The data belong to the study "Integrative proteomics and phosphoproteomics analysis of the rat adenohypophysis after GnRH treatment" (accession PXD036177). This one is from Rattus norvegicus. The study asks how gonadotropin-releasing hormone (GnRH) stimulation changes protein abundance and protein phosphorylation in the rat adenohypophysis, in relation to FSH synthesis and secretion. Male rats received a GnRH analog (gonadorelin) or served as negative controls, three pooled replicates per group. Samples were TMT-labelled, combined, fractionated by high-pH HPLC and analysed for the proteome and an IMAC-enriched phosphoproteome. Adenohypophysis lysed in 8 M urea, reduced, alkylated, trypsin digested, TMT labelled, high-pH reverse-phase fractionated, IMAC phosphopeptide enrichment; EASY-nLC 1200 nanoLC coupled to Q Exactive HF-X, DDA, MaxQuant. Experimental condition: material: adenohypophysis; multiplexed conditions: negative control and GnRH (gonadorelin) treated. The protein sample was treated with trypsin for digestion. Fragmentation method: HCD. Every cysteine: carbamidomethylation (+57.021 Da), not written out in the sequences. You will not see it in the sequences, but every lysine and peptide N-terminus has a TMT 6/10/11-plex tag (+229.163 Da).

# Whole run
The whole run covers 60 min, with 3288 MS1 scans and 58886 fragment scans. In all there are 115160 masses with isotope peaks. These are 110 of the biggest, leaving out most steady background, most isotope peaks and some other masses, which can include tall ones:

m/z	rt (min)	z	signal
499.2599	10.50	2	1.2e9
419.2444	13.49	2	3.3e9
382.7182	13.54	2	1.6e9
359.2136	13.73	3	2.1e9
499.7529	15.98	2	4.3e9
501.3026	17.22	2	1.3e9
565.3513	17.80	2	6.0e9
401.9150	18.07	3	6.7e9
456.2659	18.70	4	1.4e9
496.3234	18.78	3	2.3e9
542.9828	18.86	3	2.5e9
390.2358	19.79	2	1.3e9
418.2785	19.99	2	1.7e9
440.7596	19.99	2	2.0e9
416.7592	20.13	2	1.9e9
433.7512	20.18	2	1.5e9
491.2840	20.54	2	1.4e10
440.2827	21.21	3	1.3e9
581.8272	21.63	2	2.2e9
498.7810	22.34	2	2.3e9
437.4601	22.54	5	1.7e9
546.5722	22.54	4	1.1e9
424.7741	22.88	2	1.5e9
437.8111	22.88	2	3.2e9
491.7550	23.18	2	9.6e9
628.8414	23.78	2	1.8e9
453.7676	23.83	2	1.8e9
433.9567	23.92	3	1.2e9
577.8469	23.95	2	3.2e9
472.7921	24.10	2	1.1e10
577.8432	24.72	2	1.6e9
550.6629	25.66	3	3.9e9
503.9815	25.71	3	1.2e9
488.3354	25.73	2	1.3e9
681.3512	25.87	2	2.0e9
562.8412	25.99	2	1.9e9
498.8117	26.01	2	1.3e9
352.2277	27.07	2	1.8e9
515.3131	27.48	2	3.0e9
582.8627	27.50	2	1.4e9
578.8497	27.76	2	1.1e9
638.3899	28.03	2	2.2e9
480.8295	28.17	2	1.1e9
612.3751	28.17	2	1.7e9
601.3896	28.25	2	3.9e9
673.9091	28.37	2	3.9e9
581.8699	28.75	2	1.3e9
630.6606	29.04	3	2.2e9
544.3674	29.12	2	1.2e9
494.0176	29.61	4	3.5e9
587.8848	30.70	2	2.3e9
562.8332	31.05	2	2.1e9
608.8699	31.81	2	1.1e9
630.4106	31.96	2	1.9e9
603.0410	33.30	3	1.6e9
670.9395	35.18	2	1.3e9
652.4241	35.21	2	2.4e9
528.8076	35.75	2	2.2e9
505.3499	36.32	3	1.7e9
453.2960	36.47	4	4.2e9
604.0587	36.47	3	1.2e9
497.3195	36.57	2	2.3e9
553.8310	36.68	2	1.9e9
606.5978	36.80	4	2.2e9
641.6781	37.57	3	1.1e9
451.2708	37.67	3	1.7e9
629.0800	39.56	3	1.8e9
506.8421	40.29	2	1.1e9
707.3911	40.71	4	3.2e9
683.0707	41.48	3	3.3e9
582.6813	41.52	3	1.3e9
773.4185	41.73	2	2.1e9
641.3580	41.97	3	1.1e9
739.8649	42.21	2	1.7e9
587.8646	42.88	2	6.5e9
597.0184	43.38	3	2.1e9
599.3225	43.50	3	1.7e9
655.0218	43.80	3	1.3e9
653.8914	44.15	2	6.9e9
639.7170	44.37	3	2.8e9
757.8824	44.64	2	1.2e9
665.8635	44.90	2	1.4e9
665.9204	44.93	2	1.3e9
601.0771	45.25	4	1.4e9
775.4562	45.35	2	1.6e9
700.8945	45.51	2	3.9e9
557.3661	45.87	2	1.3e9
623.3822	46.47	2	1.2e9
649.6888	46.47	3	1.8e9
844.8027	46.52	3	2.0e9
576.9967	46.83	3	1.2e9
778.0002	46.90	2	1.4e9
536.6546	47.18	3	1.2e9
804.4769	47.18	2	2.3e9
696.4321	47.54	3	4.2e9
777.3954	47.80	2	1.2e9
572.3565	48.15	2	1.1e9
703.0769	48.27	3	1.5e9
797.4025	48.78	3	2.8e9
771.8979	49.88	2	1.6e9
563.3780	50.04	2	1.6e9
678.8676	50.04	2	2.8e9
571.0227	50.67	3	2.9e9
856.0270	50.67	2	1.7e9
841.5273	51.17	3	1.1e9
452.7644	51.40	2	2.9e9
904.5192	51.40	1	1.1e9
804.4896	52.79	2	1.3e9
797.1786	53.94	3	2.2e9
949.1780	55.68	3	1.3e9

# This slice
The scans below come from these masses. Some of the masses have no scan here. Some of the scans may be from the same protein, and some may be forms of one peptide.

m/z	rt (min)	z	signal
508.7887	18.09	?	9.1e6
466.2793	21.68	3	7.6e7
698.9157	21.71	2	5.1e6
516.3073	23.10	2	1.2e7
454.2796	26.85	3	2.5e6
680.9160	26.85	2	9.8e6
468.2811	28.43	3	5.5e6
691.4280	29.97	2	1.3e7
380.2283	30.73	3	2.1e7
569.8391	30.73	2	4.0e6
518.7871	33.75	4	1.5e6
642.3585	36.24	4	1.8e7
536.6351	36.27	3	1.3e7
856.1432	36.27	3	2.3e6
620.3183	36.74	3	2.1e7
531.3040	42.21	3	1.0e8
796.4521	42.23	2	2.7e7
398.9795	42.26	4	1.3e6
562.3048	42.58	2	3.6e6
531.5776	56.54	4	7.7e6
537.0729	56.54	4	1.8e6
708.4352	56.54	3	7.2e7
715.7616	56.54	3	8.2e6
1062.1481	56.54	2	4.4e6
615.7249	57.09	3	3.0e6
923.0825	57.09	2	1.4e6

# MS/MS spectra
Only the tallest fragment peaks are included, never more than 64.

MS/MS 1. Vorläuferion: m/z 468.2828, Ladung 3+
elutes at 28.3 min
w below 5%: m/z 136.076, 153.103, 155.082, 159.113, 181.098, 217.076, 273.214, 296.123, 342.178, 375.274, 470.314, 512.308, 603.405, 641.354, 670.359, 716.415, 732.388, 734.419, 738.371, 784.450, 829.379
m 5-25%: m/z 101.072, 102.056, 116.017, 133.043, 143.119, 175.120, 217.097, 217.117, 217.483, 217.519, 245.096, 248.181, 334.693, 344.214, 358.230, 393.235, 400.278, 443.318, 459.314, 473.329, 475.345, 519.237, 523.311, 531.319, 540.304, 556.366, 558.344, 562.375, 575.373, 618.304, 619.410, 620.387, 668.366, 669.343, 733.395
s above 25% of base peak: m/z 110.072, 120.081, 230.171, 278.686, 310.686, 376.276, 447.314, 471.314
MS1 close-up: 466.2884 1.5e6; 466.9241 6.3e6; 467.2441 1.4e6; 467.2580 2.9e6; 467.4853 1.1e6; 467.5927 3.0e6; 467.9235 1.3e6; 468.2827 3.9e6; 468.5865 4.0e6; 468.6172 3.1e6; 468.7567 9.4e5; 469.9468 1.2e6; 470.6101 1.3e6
Proposed peptides: {"GALPTDGSVK": "99%"}
Source protein: Protein sel-1 homolog 1 (Sel1l, Q80Z70)
Annotated peaks: cleaved tag 230.17 | b2 358.23 | y1 376.28 | a3 443.32 | b3 471.31 | y2 475.35 | y8^2+ 523.31 | y3 562.38 | y5-H2O 716.42 | y5 734.42 | b6 784.45

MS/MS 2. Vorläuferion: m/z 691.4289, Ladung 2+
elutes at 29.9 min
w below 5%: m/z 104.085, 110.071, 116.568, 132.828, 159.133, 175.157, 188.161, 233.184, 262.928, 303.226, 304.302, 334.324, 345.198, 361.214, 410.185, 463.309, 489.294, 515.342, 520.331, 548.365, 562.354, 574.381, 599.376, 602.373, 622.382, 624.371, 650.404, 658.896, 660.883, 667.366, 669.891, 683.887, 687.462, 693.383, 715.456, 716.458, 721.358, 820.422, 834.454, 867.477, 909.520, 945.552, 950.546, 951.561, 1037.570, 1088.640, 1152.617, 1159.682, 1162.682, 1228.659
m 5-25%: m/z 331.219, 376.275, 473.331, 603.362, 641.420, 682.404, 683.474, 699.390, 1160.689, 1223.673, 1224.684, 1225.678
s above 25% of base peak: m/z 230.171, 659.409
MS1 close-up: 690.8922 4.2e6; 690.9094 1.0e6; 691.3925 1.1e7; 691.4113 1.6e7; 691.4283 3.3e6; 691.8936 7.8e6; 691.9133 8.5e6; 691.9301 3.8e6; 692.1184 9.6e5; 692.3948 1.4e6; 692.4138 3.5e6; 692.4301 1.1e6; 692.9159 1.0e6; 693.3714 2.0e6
Proposed peptides: unidentified

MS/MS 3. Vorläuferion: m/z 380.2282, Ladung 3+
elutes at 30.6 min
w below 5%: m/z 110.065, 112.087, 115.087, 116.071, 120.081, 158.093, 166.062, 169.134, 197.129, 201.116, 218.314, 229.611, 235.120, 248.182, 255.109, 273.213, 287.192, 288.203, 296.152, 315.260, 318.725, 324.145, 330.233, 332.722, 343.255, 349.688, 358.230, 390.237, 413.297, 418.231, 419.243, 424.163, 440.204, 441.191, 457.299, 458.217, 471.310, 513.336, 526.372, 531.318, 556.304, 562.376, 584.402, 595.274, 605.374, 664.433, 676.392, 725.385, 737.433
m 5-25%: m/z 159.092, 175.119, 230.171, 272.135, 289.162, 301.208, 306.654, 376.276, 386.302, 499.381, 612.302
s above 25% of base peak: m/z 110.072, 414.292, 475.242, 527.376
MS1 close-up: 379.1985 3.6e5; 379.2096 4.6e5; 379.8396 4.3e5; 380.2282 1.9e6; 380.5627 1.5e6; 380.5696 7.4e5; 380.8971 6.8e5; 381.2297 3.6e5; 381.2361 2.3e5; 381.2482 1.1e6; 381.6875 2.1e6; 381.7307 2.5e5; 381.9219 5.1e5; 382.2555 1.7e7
Proposed peptides: {"ALLHWNR": "99%"}
Source protein: Protein sel-1 homolog 1 (Sel1l, Q80Z70)
Annotated peaks: Imm-H 110.07 | Imm-R-NH3 112.09 | y1-NH3 158.09 | Imm-W 159.09 | y1 175.12 | y3-NH3^2+ 229.61 | cleaved tag 230.17 | y2-NH3 272.14 | a1 273.21 | y2 289.16 | internal HW-CO 296.15 | b1 301.21 | y4^2+ 306.65 | internal HW 324.15 | b4^2+ 332.72 | a2 386.30 | b2 414.29 | y3-NH3 458.22 | y3 475.24 | a3 499.38 | b3 527.38 | y4-NH3 595.27 | y4 612.30 | b4 664.43 | y5 725.39

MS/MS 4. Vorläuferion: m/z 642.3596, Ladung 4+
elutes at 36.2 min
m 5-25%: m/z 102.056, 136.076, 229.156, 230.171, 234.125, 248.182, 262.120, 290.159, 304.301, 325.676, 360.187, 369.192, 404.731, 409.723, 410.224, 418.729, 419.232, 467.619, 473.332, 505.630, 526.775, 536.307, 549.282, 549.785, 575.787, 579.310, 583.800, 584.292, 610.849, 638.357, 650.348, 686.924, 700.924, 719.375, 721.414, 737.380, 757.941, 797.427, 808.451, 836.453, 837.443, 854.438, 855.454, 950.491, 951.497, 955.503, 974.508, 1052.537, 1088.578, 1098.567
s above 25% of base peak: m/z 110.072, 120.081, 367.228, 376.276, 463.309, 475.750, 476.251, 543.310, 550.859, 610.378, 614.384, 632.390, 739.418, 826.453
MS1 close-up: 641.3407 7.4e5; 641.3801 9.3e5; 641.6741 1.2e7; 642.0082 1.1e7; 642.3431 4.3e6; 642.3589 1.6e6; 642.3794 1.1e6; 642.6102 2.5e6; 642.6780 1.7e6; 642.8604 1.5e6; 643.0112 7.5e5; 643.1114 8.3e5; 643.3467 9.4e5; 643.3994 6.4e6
Proposed peptides: {"KLTALDYHNPTGFNCK": "99%"}
Source protein: RNA transcription, translation and transport factor protein (Rtraf, Q6QI16)
Annotated peaks: Imm-H 110.07 | Imm-F 120.08 | Imm-Y 136.08 | cleaved tag 230.17 | y3^2+ 325.68 | y1 376.28 | b8^3+ 467.62 | b9^3+ 505.63 | y7^2+ 526.78 | y2 536.31 | b6^2+ 550.86 | y8^2+ 583.80 | b7^2+ 632.39 | y3 650.35 | b8^2+ 700.92 | b9^2+ 757.94 | y4 797.43 | y5 854.44 | y6 955.50 | y7 1052.54
Apparently also in the isolation window: HPDASVNFSEFSK, charge 3, m/z 641.67; its peaks: y2 463.31 | b3 579.31 | y3 610.38 | b5 737.38 | y4 739.42 | y5 826.45 | b6 836.45 | b7 950.49

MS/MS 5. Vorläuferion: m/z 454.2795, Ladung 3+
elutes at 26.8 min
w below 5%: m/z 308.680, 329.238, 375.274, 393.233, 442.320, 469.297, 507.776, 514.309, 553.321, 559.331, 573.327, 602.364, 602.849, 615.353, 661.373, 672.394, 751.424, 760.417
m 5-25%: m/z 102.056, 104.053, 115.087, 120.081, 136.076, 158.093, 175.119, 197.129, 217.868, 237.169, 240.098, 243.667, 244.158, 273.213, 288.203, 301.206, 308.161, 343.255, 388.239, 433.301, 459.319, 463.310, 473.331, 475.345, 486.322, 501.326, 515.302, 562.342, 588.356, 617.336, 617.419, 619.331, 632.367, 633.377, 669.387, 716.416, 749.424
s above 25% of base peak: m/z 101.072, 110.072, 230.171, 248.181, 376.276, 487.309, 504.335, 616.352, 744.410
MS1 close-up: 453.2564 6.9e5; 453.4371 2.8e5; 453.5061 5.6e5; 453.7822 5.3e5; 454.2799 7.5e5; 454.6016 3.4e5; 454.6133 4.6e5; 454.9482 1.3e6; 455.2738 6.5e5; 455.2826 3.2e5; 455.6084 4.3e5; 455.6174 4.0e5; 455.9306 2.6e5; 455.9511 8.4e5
Proposed peptides: {"ASVEQLQK": "99%"}
Source protein: Peptide-N(4)-(N-acetyl-beta-glucosaminyl)asparagine amidase (Ngly1, Q5XI55) (or a close relative)
Annotated peaks: Imm-Q 101.07 | Imm-E 102.06 | cleaved tag 230.17 | y2-NH3^2+ 244.16 | a1 273.21 | b1 301.21 | y1 376.28 | b2 388.24 | a3 459.32 | b3-H2O 469.30 | y2-H2O 486.32 | b3 487.31 | y2 504.34 | a4 588.36 | b4 616.35 | y3 617.42 | a5 716.42 | b5 744.41

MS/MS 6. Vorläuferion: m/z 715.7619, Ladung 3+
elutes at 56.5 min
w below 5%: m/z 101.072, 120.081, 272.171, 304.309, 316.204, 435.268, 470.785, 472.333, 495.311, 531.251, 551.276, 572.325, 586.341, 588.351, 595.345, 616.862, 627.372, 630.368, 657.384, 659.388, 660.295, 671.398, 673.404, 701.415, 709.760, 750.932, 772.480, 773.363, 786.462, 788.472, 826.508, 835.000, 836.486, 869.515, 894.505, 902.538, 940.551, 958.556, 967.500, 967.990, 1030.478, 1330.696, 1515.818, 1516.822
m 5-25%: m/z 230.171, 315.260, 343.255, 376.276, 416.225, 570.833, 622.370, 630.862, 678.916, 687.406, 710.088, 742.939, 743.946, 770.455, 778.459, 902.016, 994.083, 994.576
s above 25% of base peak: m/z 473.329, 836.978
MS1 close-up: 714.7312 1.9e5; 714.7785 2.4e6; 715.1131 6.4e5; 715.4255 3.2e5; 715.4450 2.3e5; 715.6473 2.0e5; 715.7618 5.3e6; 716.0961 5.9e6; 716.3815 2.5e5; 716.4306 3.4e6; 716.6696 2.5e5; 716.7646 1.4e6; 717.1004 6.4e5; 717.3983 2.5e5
Proposed peptides: none found

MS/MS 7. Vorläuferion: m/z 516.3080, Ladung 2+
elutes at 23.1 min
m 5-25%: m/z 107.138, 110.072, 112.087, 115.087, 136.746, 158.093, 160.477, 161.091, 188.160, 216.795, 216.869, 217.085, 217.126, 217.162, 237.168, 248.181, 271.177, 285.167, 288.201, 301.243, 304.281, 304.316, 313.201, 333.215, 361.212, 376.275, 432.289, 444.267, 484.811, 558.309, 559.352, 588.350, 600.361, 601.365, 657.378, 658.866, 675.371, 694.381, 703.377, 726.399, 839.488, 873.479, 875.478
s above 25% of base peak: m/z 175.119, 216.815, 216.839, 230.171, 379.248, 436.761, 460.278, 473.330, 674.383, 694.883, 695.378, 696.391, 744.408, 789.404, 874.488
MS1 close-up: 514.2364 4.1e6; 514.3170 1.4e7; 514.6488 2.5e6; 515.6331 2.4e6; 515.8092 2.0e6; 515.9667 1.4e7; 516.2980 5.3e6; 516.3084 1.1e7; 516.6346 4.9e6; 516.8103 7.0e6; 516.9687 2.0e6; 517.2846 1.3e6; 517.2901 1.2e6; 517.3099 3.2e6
Proposed peptides: {"VDNVSIR": "90%"}
Source protein: Peptide-N(4)-(N-acetyl-beta-glucosaminyl)asparagine amidase (Ngly1, Q5XI55)
Annotated peaks: Imm-R-NH3 112.09 | y1-NH3 158.09 | y1 175.12 | cleaved tag 230.17 | y2-NH3 271.18 | y2 288.20 | a1 301.24 | b2 444.27 | b3 558.31 | y5 588.35 | b4 657.38 | y6 703.38 | b5-H2O 726.40 | b5 744.41 | b6-H2O 839.49

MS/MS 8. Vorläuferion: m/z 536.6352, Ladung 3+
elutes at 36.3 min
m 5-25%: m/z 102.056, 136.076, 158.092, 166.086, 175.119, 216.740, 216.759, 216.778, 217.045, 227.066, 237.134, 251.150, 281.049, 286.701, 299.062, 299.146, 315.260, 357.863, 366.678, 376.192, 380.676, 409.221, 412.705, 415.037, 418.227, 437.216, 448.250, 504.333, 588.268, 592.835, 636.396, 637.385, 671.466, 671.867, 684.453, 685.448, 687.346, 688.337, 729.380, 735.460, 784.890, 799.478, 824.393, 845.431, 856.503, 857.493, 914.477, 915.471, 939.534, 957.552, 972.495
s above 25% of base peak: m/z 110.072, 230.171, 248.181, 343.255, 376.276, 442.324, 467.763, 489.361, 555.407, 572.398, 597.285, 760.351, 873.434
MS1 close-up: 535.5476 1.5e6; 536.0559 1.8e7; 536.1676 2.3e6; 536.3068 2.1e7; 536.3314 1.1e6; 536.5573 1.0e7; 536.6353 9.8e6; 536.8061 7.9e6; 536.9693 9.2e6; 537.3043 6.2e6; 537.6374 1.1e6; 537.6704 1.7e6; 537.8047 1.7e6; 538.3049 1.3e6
Proposed peptides: {"HDDYLVM[Oxidation]LK": "99%"}
Source protein: RNA transcription, translation and transport factor protein (Rtraf, Q6QI16)
Annotated peaks: Imm-H 110.07 | Imm-Y 136.08 | cleaved tag 230.17 | b3^2+ 299.15 | y1 376.28 | b4^2+ 380.68 | b5^2+ 437.22 | y2 489.36 | y3-CH4SO 572.40 | b3 597.29 | y3 636.40 | y4-CH4SO 671.47 | y4 735.46 | b4 760.35 | a5 845.43 | b5 873.43 | b6 972.50

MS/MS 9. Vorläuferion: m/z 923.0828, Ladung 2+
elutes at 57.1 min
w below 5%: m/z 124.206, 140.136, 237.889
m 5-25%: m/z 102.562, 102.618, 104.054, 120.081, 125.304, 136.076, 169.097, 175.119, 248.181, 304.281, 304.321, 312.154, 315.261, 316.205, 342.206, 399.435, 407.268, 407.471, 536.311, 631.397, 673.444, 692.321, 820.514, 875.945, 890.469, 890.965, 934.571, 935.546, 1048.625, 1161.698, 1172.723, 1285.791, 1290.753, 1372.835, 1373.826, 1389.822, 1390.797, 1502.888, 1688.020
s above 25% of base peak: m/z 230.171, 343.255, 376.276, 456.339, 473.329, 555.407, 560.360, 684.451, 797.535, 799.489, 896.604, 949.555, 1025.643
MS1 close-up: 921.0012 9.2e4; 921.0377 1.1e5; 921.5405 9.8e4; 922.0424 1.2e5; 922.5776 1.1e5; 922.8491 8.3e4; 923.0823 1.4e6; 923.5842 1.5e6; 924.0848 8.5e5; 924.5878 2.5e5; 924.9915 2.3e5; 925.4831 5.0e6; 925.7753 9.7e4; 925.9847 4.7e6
Proposed peptides: {"IIVELVEFISPK": "99%"}
Source protein: Peptide-N(4)-(N-acetyl-beta-glucosaminyl)asparagine amidase (Ngly1, Q5XI55)
Annotated peaks: Imm-F 120.08 | cleaved tag 230.17 | a1 315.26 | b1 343.26 | y1 376.28 | b2 456.34 | y2 473.33 | b3 555.41 | y3 560.36 | y4 673.44 | b4 684.45 | b5 797.54 | y5 820.51 | b6 896.60 | y6 949.56 | b7 1025.64 | y7 1048.63 | b8 1172.72 | b9 1285.79 | y9 1290.75 | b10 1372.84 | b10 iso1 1373.83 | y10 1389.82

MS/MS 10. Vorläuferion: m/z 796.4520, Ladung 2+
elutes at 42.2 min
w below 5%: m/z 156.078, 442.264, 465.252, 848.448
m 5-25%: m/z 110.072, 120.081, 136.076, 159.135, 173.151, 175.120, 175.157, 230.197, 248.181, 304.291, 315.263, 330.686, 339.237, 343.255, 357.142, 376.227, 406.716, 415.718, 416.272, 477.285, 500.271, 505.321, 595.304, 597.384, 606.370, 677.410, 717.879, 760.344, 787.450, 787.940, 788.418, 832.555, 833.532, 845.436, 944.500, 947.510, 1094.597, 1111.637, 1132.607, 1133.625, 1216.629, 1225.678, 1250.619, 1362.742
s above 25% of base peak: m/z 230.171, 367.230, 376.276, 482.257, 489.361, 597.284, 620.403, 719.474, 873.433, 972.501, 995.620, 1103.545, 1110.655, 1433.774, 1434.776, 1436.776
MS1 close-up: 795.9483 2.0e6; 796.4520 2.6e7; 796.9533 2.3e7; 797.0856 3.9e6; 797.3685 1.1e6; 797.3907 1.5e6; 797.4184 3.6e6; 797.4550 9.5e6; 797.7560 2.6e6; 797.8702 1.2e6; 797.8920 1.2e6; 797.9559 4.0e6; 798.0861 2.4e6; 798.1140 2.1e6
Relative to scan 8, the neutral mass is about 15.99 Da lighter. Recurring here: that scan's b3, b4, b5, b6, y1 and y2. Shifted by that mass: scan 8's y3 to 620.40, y4 to 719.47.
Proposed peptides: {"HDDYLVMLK": "99%"}
Source protein: RNA transcription, translation and transport factor protein (Rtraf, Q6QI16)
Annotated peaks: Imm-H 110.07 | Imm-Y 136.08 | cleaved tag 230.17 | a1 339.24 | b1 367.23 | internal YLV 376.23 | y1 376.28 | b2 482.26 | y2 489.36 | b3 597.28 | y3 620.40 | y4 719.47 | b4 760.34 | parent-H2O^2+ 787.45 | parent-NH3^2+ 787.94 | y5 832.56 | a5 845.44 | b5 873.43 | b6 972.50 | y6 995.62 | b7 1103.55 | y7 1110.66 | b8 1216.63 | y8 1225.68

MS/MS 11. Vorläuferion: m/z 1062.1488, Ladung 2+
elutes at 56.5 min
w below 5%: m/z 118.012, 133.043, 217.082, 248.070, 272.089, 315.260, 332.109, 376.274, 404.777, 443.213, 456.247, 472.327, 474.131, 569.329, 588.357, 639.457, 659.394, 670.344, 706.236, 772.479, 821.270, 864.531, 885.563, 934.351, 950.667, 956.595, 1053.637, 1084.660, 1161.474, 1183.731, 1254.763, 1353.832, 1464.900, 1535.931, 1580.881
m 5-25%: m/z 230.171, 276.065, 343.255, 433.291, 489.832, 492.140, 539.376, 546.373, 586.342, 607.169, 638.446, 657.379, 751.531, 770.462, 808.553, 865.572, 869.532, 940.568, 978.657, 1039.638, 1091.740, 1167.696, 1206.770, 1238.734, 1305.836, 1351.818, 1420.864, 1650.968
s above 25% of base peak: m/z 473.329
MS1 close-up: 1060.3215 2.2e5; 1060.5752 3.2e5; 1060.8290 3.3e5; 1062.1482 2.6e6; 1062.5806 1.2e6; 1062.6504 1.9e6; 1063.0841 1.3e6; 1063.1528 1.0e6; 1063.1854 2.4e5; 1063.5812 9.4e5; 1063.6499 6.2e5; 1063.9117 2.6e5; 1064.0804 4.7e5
Proposed peptides: {"INEAIVAVQAIIADPK": "99%"}
Source protein: RNA transcription, translation and transport factor protein (Rtraf, Q6QI16)
Annotated peaks: cleaved tag 230.17 | a1 315.26 | b1 343.26 | y1 376.27 | y2 473.33 | b3 586.34 | y3 588.36 | b4 657.38 | y4 659.39 | b5 770.46 | y5 772.48 | b6 869.53 | y6 885.56 | b7 940.57 | y7 956.60 | b8 1039.64 | parent-NH3^2+ 1053.64 | y8 1084.66 | b9 1167.70 | y9 1183.73 | b10 1238.73 | y10 1254.76 | b11 1351.82 | y11 1353.83 | b12 1464.90 | b13 1535.93 | b14 1650.97

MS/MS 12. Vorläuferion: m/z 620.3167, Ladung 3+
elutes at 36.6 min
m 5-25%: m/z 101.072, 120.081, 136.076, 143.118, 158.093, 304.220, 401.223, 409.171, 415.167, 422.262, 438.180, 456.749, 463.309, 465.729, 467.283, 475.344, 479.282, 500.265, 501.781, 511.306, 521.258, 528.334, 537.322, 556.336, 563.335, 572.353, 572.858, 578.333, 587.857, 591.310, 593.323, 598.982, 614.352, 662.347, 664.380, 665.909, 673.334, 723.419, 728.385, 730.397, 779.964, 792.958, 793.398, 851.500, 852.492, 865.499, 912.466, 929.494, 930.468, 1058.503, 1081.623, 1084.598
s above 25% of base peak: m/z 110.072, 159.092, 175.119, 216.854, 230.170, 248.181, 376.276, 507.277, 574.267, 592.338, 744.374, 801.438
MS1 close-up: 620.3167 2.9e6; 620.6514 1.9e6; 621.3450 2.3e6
Proposed peptides: {"GDGDVAWQHTQLFR": "90%"}
Source protein: Peptide-N(4)-(N-acetyl-beta-glucosaminyl)asparagine amidase (Ngly1, Q5XI55)
Annotated peaks: Imm-Q 101.07 | Imm-H 110.07 | Imm-F 120.08 | y1-NH3 158.09 | Imm-W 159.09 | y1 175.12 | cleaved tag 230.17 | y6^2+ 401.22 | y4 563.34 | b4 574.27 | y5 664.38 | b5 673.33 | b6 744.37 | y6 801.44 | y7-NH3 912.47 | y7 929.49 | b7 930.47 | b8 1058.50

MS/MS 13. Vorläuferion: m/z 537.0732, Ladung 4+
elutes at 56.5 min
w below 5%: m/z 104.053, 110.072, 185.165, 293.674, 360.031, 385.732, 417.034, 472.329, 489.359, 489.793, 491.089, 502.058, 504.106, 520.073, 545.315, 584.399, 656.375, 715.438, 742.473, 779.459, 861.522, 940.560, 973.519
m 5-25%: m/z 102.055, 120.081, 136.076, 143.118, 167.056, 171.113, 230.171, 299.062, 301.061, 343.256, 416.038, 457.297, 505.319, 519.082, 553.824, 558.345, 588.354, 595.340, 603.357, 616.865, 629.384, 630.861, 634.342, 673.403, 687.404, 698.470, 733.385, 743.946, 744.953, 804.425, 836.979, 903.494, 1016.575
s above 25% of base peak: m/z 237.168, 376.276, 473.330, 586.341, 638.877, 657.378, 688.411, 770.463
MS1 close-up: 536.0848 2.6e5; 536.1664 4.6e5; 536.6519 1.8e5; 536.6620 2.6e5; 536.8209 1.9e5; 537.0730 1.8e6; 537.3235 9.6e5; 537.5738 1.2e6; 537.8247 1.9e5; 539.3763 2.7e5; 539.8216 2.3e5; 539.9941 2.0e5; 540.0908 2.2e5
Against scan 11, this peptide measures about 21.98 Da heavier. Recurring here: scan 11's b1, b3, b4, b5, b7, y1 and y2.
Proposed peptides: {"INEAIVAVQAIIADPK with a sodium ion in place of a proton (+21.982 Da); the site is not settled": "90%"}
Source protein: RNA transcription, translation and transport factor protein (Rtraf, Q6QI16)
Annotated peaks: Imm-E 102.06 | internal VA-CO 143.12 | internal VA 171.11 | cleaved tag 230.17 | y2^2+ 237.17 | b1 343.26 | y1 376.28 | b2 457.30 | y2 473.33 | y7^2+ 489.79 | y8-NH3^2+ 545.32 | y8^2+ 553.82 | a3 558.35 | b3 586.34 | y9^2+ 603.36 | a4 629.38 | y10^2+ 638.88 | b4 657.38 | y11^2+ 688.41 | a5 742.47 | y12^2+ 744.95 | b5 770.46 | b7 940.56

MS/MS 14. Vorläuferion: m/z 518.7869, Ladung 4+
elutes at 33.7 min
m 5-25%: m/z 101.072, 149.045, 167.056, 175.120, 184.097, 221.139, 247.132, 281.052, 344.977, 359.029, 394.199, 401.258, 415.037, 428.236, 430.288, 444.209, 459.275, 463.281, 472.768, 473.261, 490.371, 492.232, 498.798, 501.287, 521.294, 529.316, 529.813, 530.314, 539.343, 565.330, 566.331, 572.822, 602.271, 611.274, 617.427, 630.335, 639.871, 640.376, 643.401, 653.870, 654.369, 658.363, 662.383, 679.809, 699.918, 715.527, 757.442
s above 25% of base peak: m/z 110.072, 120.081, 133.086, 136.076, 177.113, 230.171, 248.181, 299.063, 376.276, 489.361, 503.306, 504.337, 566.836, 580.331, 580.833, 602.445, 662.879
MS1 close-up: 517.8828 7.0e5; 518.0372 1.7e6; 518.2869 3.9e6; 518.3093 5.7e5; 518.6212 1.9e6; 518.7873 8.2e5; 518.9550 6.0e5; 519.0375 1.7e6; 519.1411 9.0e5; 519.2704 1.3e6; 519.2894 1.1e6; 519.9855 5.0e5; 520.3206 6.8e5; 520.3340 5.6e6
Proposed peptides: none found

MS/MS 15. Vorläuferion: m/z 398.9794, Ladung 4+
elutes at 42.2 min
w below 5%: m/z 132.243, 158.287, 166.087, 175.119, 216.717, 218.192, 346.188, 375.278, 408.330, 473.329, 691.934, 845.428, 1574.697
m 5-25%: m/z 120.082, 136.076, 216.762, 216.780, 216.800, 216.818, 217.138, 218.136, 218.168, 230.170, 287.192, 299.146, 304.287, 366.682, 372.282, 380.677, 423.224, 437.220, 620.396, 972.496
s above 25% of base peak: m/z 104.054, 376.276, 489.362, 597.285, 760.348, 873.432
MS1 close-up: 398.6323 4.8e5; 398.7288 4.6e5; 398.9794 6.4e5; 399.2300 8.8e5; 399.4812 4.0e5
Proposed peptides: {"HDDYLVMLK at M+1": "99%"}
Source protein: RNA transcription, translation and transport factor protein (Rtraf, Q6QI16)
Annotated peaks: Imm-M 104.05 | Imm-Y 136.08 | cleaved tag 230.17 | b3^2+ 299.15 | y1 376.28 | b4^2+ 380.68 | b5^2+ 437.22 | y2 489.36 | b3 597.29 | y3 620.40 | b4 760.35 | b5 873.43 | b6 972.50

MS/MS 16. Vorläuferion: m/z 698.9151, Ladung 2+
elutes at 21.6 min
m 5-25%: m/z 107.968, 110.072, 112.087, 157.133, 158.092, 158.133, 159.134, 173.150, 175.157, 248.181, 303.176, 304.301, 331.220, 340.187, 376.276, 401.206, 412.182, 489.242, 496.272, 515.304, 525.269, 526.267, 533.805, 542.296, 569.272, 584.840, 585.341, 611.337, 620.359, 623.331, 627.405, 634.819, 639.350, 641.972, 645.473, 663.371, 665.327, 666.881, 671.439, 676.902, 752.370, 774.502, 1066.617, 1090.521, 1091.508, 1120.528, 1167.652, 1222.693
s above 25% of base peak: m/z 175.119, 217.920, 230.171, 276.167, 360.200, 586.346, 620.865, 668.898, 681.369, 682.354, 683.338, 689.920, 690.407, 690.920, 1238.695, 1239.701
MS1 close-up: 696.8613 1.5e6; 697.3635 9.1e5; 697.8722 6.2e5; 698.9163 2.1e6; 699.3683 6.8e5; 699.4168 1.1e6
Proposed peptides: {"TYEELKR": "75%", "another sequence or form": "25%"}
Source protein: Protein sel-1 homolog 1 (Sel1l, Q80Z70), if the peptide is right
Annotated peaks: Imm-R-NH3 112.09 | y1-NH3 158.09 | y1 175.12 | cleaved tag 230.17 | b1 331.22 | y6^2+ 533.81 | b3 623.33 | y3 645.47 | parent-H2O^2+ 689.92 | parent-NH3^2+ 690.41 | b4 752.37 | y4 774.50 | y6 1066.62 | b6 1222.69

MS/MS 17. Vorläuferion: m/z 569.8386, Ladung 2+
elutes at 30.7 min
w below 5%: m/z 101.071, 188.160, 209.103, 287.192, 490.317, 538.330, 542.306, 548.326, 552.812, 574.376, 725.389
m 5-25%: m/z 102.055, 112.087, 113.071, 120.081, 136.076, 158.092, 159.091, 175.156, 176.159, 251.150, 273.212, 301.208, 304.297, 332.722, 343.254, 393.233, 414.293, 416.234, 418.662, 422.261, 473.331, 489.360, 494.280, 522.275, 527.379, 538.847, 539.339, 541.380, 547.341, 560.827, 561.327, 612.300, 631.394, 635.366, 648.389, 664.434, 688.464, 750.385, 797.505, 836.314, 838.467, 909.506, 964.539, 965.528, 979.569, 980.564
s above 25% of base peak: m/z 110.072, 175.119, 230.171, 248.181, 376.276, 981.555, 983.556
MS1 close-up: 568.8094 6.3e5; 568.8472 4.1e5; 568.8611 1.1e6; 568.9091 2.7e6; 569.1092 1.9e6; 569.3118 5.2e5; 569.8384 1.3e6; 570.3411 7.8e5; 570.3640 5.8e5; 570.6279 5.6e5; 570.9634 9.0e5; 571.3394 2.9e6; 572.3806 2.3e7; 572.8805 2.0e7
The same neutral mass as scan 3, at another charge and at about the same time. Recurring here: that scan's b1, b2, b3, b4, b4^2+, y1, y4 and y5.
Proposed peptides: {"ALLHWNR": "99%"}
Source protein: Protein sel-1 homolog 1 (Sel1l, Q80Z70)
Annotated peaks: Imm-H 110.07 | Imm-R-NH3 112.09 | y1-NH3 158.09 | Imm-W 159.09 | y1 175.12 | cleaved tag 230.17 | a1 273.21 | b1 301.21 | b4^2+ 332.72 | b2 414.29 | b3 527.38 | parent-H2O^2+ 560.83 | parent-NH3^2+ 561.33 | y4 612.30 | b4 664.43 | y5 725.39 | y6 838.47

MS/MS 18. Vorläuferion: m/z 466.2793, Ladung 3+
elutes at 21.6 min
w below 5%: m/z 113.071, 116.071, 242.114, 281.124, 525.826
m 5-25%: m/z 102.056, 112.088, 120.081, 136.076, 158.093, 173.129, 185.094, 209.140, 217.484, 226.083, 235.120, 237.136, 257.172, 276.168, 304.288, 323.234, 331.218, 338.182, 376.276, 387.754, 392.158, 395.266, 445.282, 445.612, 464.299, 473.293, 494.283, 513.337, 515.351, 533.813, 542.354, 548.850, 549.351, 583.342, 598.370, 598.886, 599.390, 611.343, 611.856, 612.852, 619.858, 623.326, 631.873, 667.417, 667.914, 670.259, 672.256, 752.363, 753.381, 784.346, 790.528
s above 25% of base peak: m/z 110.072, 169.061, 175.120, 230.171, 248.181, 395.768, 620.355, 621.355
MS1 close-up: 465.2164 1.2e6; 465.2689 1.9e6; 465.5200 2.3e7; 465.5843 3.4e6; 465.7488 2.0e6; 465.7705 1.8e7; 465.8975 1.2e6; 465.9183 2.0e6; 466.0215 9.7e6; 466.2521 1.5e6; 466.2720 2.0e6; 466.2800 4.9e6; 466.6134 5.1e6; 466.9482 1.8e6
Proposed peptides: {"TYEELKR": "98%"}
Source protein: Protein sel-1 homolog 1 (Sel1l, Q80Z70)
Annotated peaks: Imm-E 102.06 | Imm-R-NH3 112.09 | Imm-Y 136.08 | y1-NH3 158.09 | y1 175.12 | cleaved tag 230.17 | y3^2+ 323.23 | b1 331.22 | y4^2+ 387.75 | b2 494.28 | y2-NH3 515.35 | y6^2+ 533.81 | b6^2+ 611.86 | b3 623.33 | b4 752.36

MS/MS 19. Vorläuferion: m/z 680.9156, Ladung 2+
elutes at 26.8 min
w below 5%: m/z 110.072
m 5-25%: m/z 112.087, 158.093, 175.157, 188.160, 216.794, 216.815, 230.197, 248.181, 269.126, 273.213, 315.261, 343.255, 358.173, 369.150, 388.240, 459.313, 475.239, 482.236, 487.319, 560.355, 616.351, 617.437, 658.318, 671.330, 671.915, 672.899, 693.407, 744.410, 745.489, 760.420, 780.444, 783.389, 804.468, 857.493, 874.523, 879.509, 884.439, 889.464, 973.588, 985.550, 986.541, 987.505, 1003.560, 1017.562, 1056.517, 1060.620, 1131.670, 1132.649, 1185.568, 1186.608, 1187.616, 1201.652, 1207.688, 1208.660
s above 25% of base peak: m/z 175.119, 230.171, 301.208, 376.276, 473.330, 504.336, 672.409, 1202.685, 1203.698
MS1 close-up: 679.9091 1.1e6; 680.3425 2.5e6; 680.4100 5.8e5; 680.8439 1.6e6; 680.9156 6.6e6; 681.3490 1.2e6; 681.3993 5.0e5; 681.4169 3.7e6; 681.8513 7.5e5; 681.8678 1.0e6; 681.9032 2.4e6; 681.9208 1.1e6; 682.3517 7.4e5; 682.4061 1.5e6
Same neutral mass as scan 5, at another charge and at about the same time. The peaks in common include that scan's b1, b2, b4, b5, y1 and y2.
Proposed peptides: {"ASVEQLQK": "99%"}
Source protein: Peptide-N(4)-(N-acetyl-beta-glucosaminyl)asparagine amidase (Ngly1, Q5XI55) (or a close relative)
Annotated peaks: cleaved tag 230.17 | a1 273.21 | b1 301.21 | y1 376.28 | b2 388.24 | a3 459.31 | y2 504.34 | b4 616.35 | parent-H2O^2+ 671.92 | b5 744.41 | b6 857.49 | y5 874.52 | y6 973.59 | b7 985.55 | y7 1060.62

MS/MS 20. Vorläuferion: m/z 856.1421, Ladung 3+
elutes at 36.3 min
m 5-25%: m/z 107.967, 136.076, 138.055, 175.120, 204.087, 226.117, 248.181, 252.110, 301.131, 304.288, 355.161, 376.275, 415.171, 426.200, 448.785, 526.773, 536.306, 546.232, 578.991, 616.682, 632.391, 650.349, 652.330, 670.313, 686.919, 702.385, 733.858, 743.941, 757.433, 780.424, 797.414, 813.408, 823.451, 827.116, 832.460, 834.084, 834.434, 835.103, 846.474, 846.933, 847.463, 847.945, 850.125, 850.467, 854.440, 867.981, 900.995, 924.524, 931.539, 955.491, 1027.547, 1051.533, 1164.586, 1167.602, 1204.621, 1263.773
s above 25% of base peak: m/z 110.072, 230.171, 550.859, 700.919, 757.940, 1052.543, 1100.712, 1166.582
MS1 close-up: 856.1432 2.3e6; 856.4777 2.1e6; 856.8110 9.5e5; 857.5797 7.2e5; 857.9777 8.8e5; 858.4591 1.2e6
The same neutral mass as scan 4, at another charge and at about the same time. Shared peaks include scan 4's y1, y2, y3, y4, y5, y6, y7 and y7^2+.
Proposed peptides: {"KLTALDYHNPTGFNCK": "99%"}
Source protein: RNA transcription, translation and transport factor protein (Rtraf, Q6QI16)
Annotated peaks: Imm-H 110.07 | Imm-Y 136.08 | cleaved tag 230.17 | internal HN 252.11 | internal YH 301.13 | y1 376.28 | internal YHN 415.17 | y7^2+ 526.77 | y2 536.31 | b6^2+ 550.86 | b7^2+ 632.39 | y3 650.35 | y9^2+ 652.33 | b8^2+ 700.92 | y10^2+ 733.86 | b9^2+ 757.94 | y4 797.41 | parent-NH3^3+ 850.47 | y5 854.44 | y6 955.49 | y7 1052.54 | b6 1100.71 | y8 1166.58 | b7 1263.77

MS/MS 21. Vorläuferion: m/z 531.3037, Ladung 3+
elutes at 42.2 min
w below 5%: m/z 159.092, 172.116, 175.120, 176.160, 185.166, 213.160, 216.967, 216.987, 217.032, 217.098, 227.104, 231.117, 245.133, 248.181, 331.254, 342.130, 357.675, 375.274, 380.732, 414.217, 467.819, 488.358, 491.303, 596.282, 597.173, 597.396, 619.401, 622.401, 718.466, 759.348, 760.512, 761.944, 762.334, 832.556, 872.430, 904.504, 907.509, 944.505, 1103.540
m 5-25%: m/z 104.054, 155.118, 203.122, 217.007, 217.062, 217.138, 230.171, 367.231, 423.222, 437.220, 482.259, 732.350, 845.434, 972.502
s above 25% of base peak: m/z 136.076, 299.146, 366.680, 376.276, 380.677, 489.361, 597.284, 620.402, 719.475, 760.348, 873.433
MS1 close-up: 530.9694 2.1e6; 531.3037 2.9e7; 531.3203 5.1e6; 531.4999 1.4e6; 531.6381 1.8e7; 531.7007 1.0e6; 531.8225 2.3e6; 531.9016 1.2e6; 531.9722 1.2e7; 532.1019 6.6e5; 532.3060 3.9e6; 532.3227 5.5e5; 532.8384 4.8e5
The same neutral mass as scan 10, at another charge and at about the same time. Recurring here: that scan's b5, b6, b7, y1, y2, y3, y4 and y5.
Proposed peptides: {"HDDYLVMLK": "99%"}
Source protein: RNA transcription, translation and transport factor protein (Rtraf, Q6QI16)
Annotated peaks: Imm-M 104.05 | Imm-Y 136.08 | internal LV-CO 185.17 | internal VM-CO 203.12 | internal LV 213.16 | internal ML-CO 217.14 | cleaved tag 230.17 | internal VM 231.12 | internal ML 245.13 | b3^2+ 299.15 | b1 367.23 | y1 376.28 | b4^2+ 380.68 | b5^2+ 437.22 | b2 482.26 | y2 489.36 | b3 597.28 | y3 620.40 | y4 719.48 | a4 732.35 | b4 760.35 | y5 832.56 | a5 845.43 | b5 873.43 | a6 944.51 | b6 972.50 | b7 1103.54

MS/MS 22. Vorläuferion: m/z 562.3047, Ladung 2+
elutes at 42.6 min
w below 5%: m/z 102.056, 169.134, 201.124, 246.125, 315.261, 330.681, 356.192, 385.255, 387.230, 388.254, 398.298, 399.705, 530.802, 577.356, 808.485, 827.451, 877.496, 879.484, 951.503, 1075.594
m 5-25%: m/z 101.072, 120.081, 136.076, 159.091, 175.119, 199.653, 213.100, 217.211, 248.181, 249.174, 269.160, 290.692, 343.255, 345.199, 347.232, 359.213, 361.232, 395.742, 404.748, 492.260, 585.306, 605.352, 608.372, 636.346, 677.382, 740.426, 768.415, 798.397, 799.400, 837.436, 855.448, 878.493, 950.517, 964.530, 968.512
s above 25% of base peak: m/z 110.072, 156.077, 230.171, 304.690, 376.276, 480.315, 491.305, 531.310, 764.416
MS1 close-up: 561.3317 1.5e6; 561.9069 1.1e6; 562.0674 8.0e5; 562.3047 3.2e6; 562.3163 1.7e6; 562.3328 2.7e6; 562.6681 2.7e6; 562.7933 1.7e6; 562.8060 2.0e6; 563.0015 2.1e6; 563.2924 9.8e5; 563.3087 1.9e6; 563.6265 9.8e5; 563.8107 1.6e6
Proposed peptides: {"DFIYSLH": "98%"}
Source protein: Transmembrane protein 65 (Tmem65, A0ABK0KZ79)
Annotated peaks: Imm-H 110.07 | Imm-F 120.08 | Imm-Y 136.08 | y1 156.08 | cleaved tag 230.17 | y2 269.16 | b1 345.20 | y3 356.19 | b2 492.26 | a3 577.36 | b3 605.35 | b4 768.42 | a5 827.45 | b5-H2O 837.44 | b5 855.45 | b6-H2O 950.52

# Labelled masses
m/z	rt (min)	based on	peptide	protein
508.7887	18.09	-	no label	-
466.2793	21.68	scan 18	TYEELKR	Sel1l
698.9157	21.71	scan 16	TYEELKR (uncertain)	Sel1l, if the peptide is right
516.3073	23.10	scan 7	VDNVSIR	Ngly1
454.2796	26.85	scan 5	ASVEQLQK	Ngly1 (or a close relative)
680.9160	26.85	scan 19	ASVEQLQK	Ngly1 (or a close relative)
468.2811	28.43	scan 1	GALPTDGSVK	Sel1l
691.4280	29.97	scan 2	no label	-
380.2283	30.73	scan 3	ALLHWNR	Sel1l
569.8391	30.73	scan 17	ALLHWNR	Sel1l
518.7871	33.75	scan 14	no label	-
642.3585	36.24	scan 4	KLTALDYHNPTGFNCK	Rtraf
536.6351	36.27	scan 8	HDDYLVM[Oxidation]LK	Rtraf
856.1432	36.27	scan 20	KLTALDYHNPTGFNCK	Rtraf
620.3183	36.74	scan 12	GDGDVAWQHTQLFR	Ngly1
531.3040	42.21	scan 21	HDDYLVMLK	Rtraf
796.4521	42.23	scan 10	HDDYLVMLK	Rtraf
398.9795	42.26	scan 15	HDDYLVMLK at M+1	Rtraf
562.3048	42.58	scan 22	DFIYSLH	Tmem65
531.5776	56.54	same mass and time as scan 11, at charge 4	INEAIVAVQAIIADPK	Rtraf
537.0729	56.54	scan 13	INEAIVAVQAIIADPK plus a sodium ion in place of a proton (+21.982 Da), site not determined	Rtraf
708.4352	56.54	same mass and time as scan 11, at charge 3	INEAIVAVQAIIADPK	Rtraf
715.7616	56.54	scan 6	no label	-
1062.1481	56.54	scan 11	INEAIVAVQAIIADPK	Rtraf
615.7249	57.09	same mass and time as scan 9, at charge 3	IIVELVEFISPK	Ngly1
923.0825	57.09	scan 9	IIVELVEFISPK	Ngly1

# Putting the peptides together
- Scans 1, 3, 17 and 18: 3 peptides of Protein sel-1 homolog 1 (Sel1l, Q80Z70). These scans cover residues 37-46, 103-109 and 614-620 of its 794 residues. Scan 16 may belong here too.
- Scans 4, 8, 10, 11, 13, 15, 20 and 21: 3 peptides of RNA transcription, translation and transport factor protein (Rtraf, Q6QI16). These scans cover residues 5-20, 198-206 and 271-286 of its 296 residues.
- Scans 5, 7, 9, 12 and 19: 4 peptides of Peptide-N(4)-(N-acetyl-beta-glucosaminyl)asparagine amidase (Ngly1, Q5XI55). These scans cover residues 93-100, 434-445, 561-567 and 618-631 of its 651 residues. 1 of the peptides could also come from a close relative.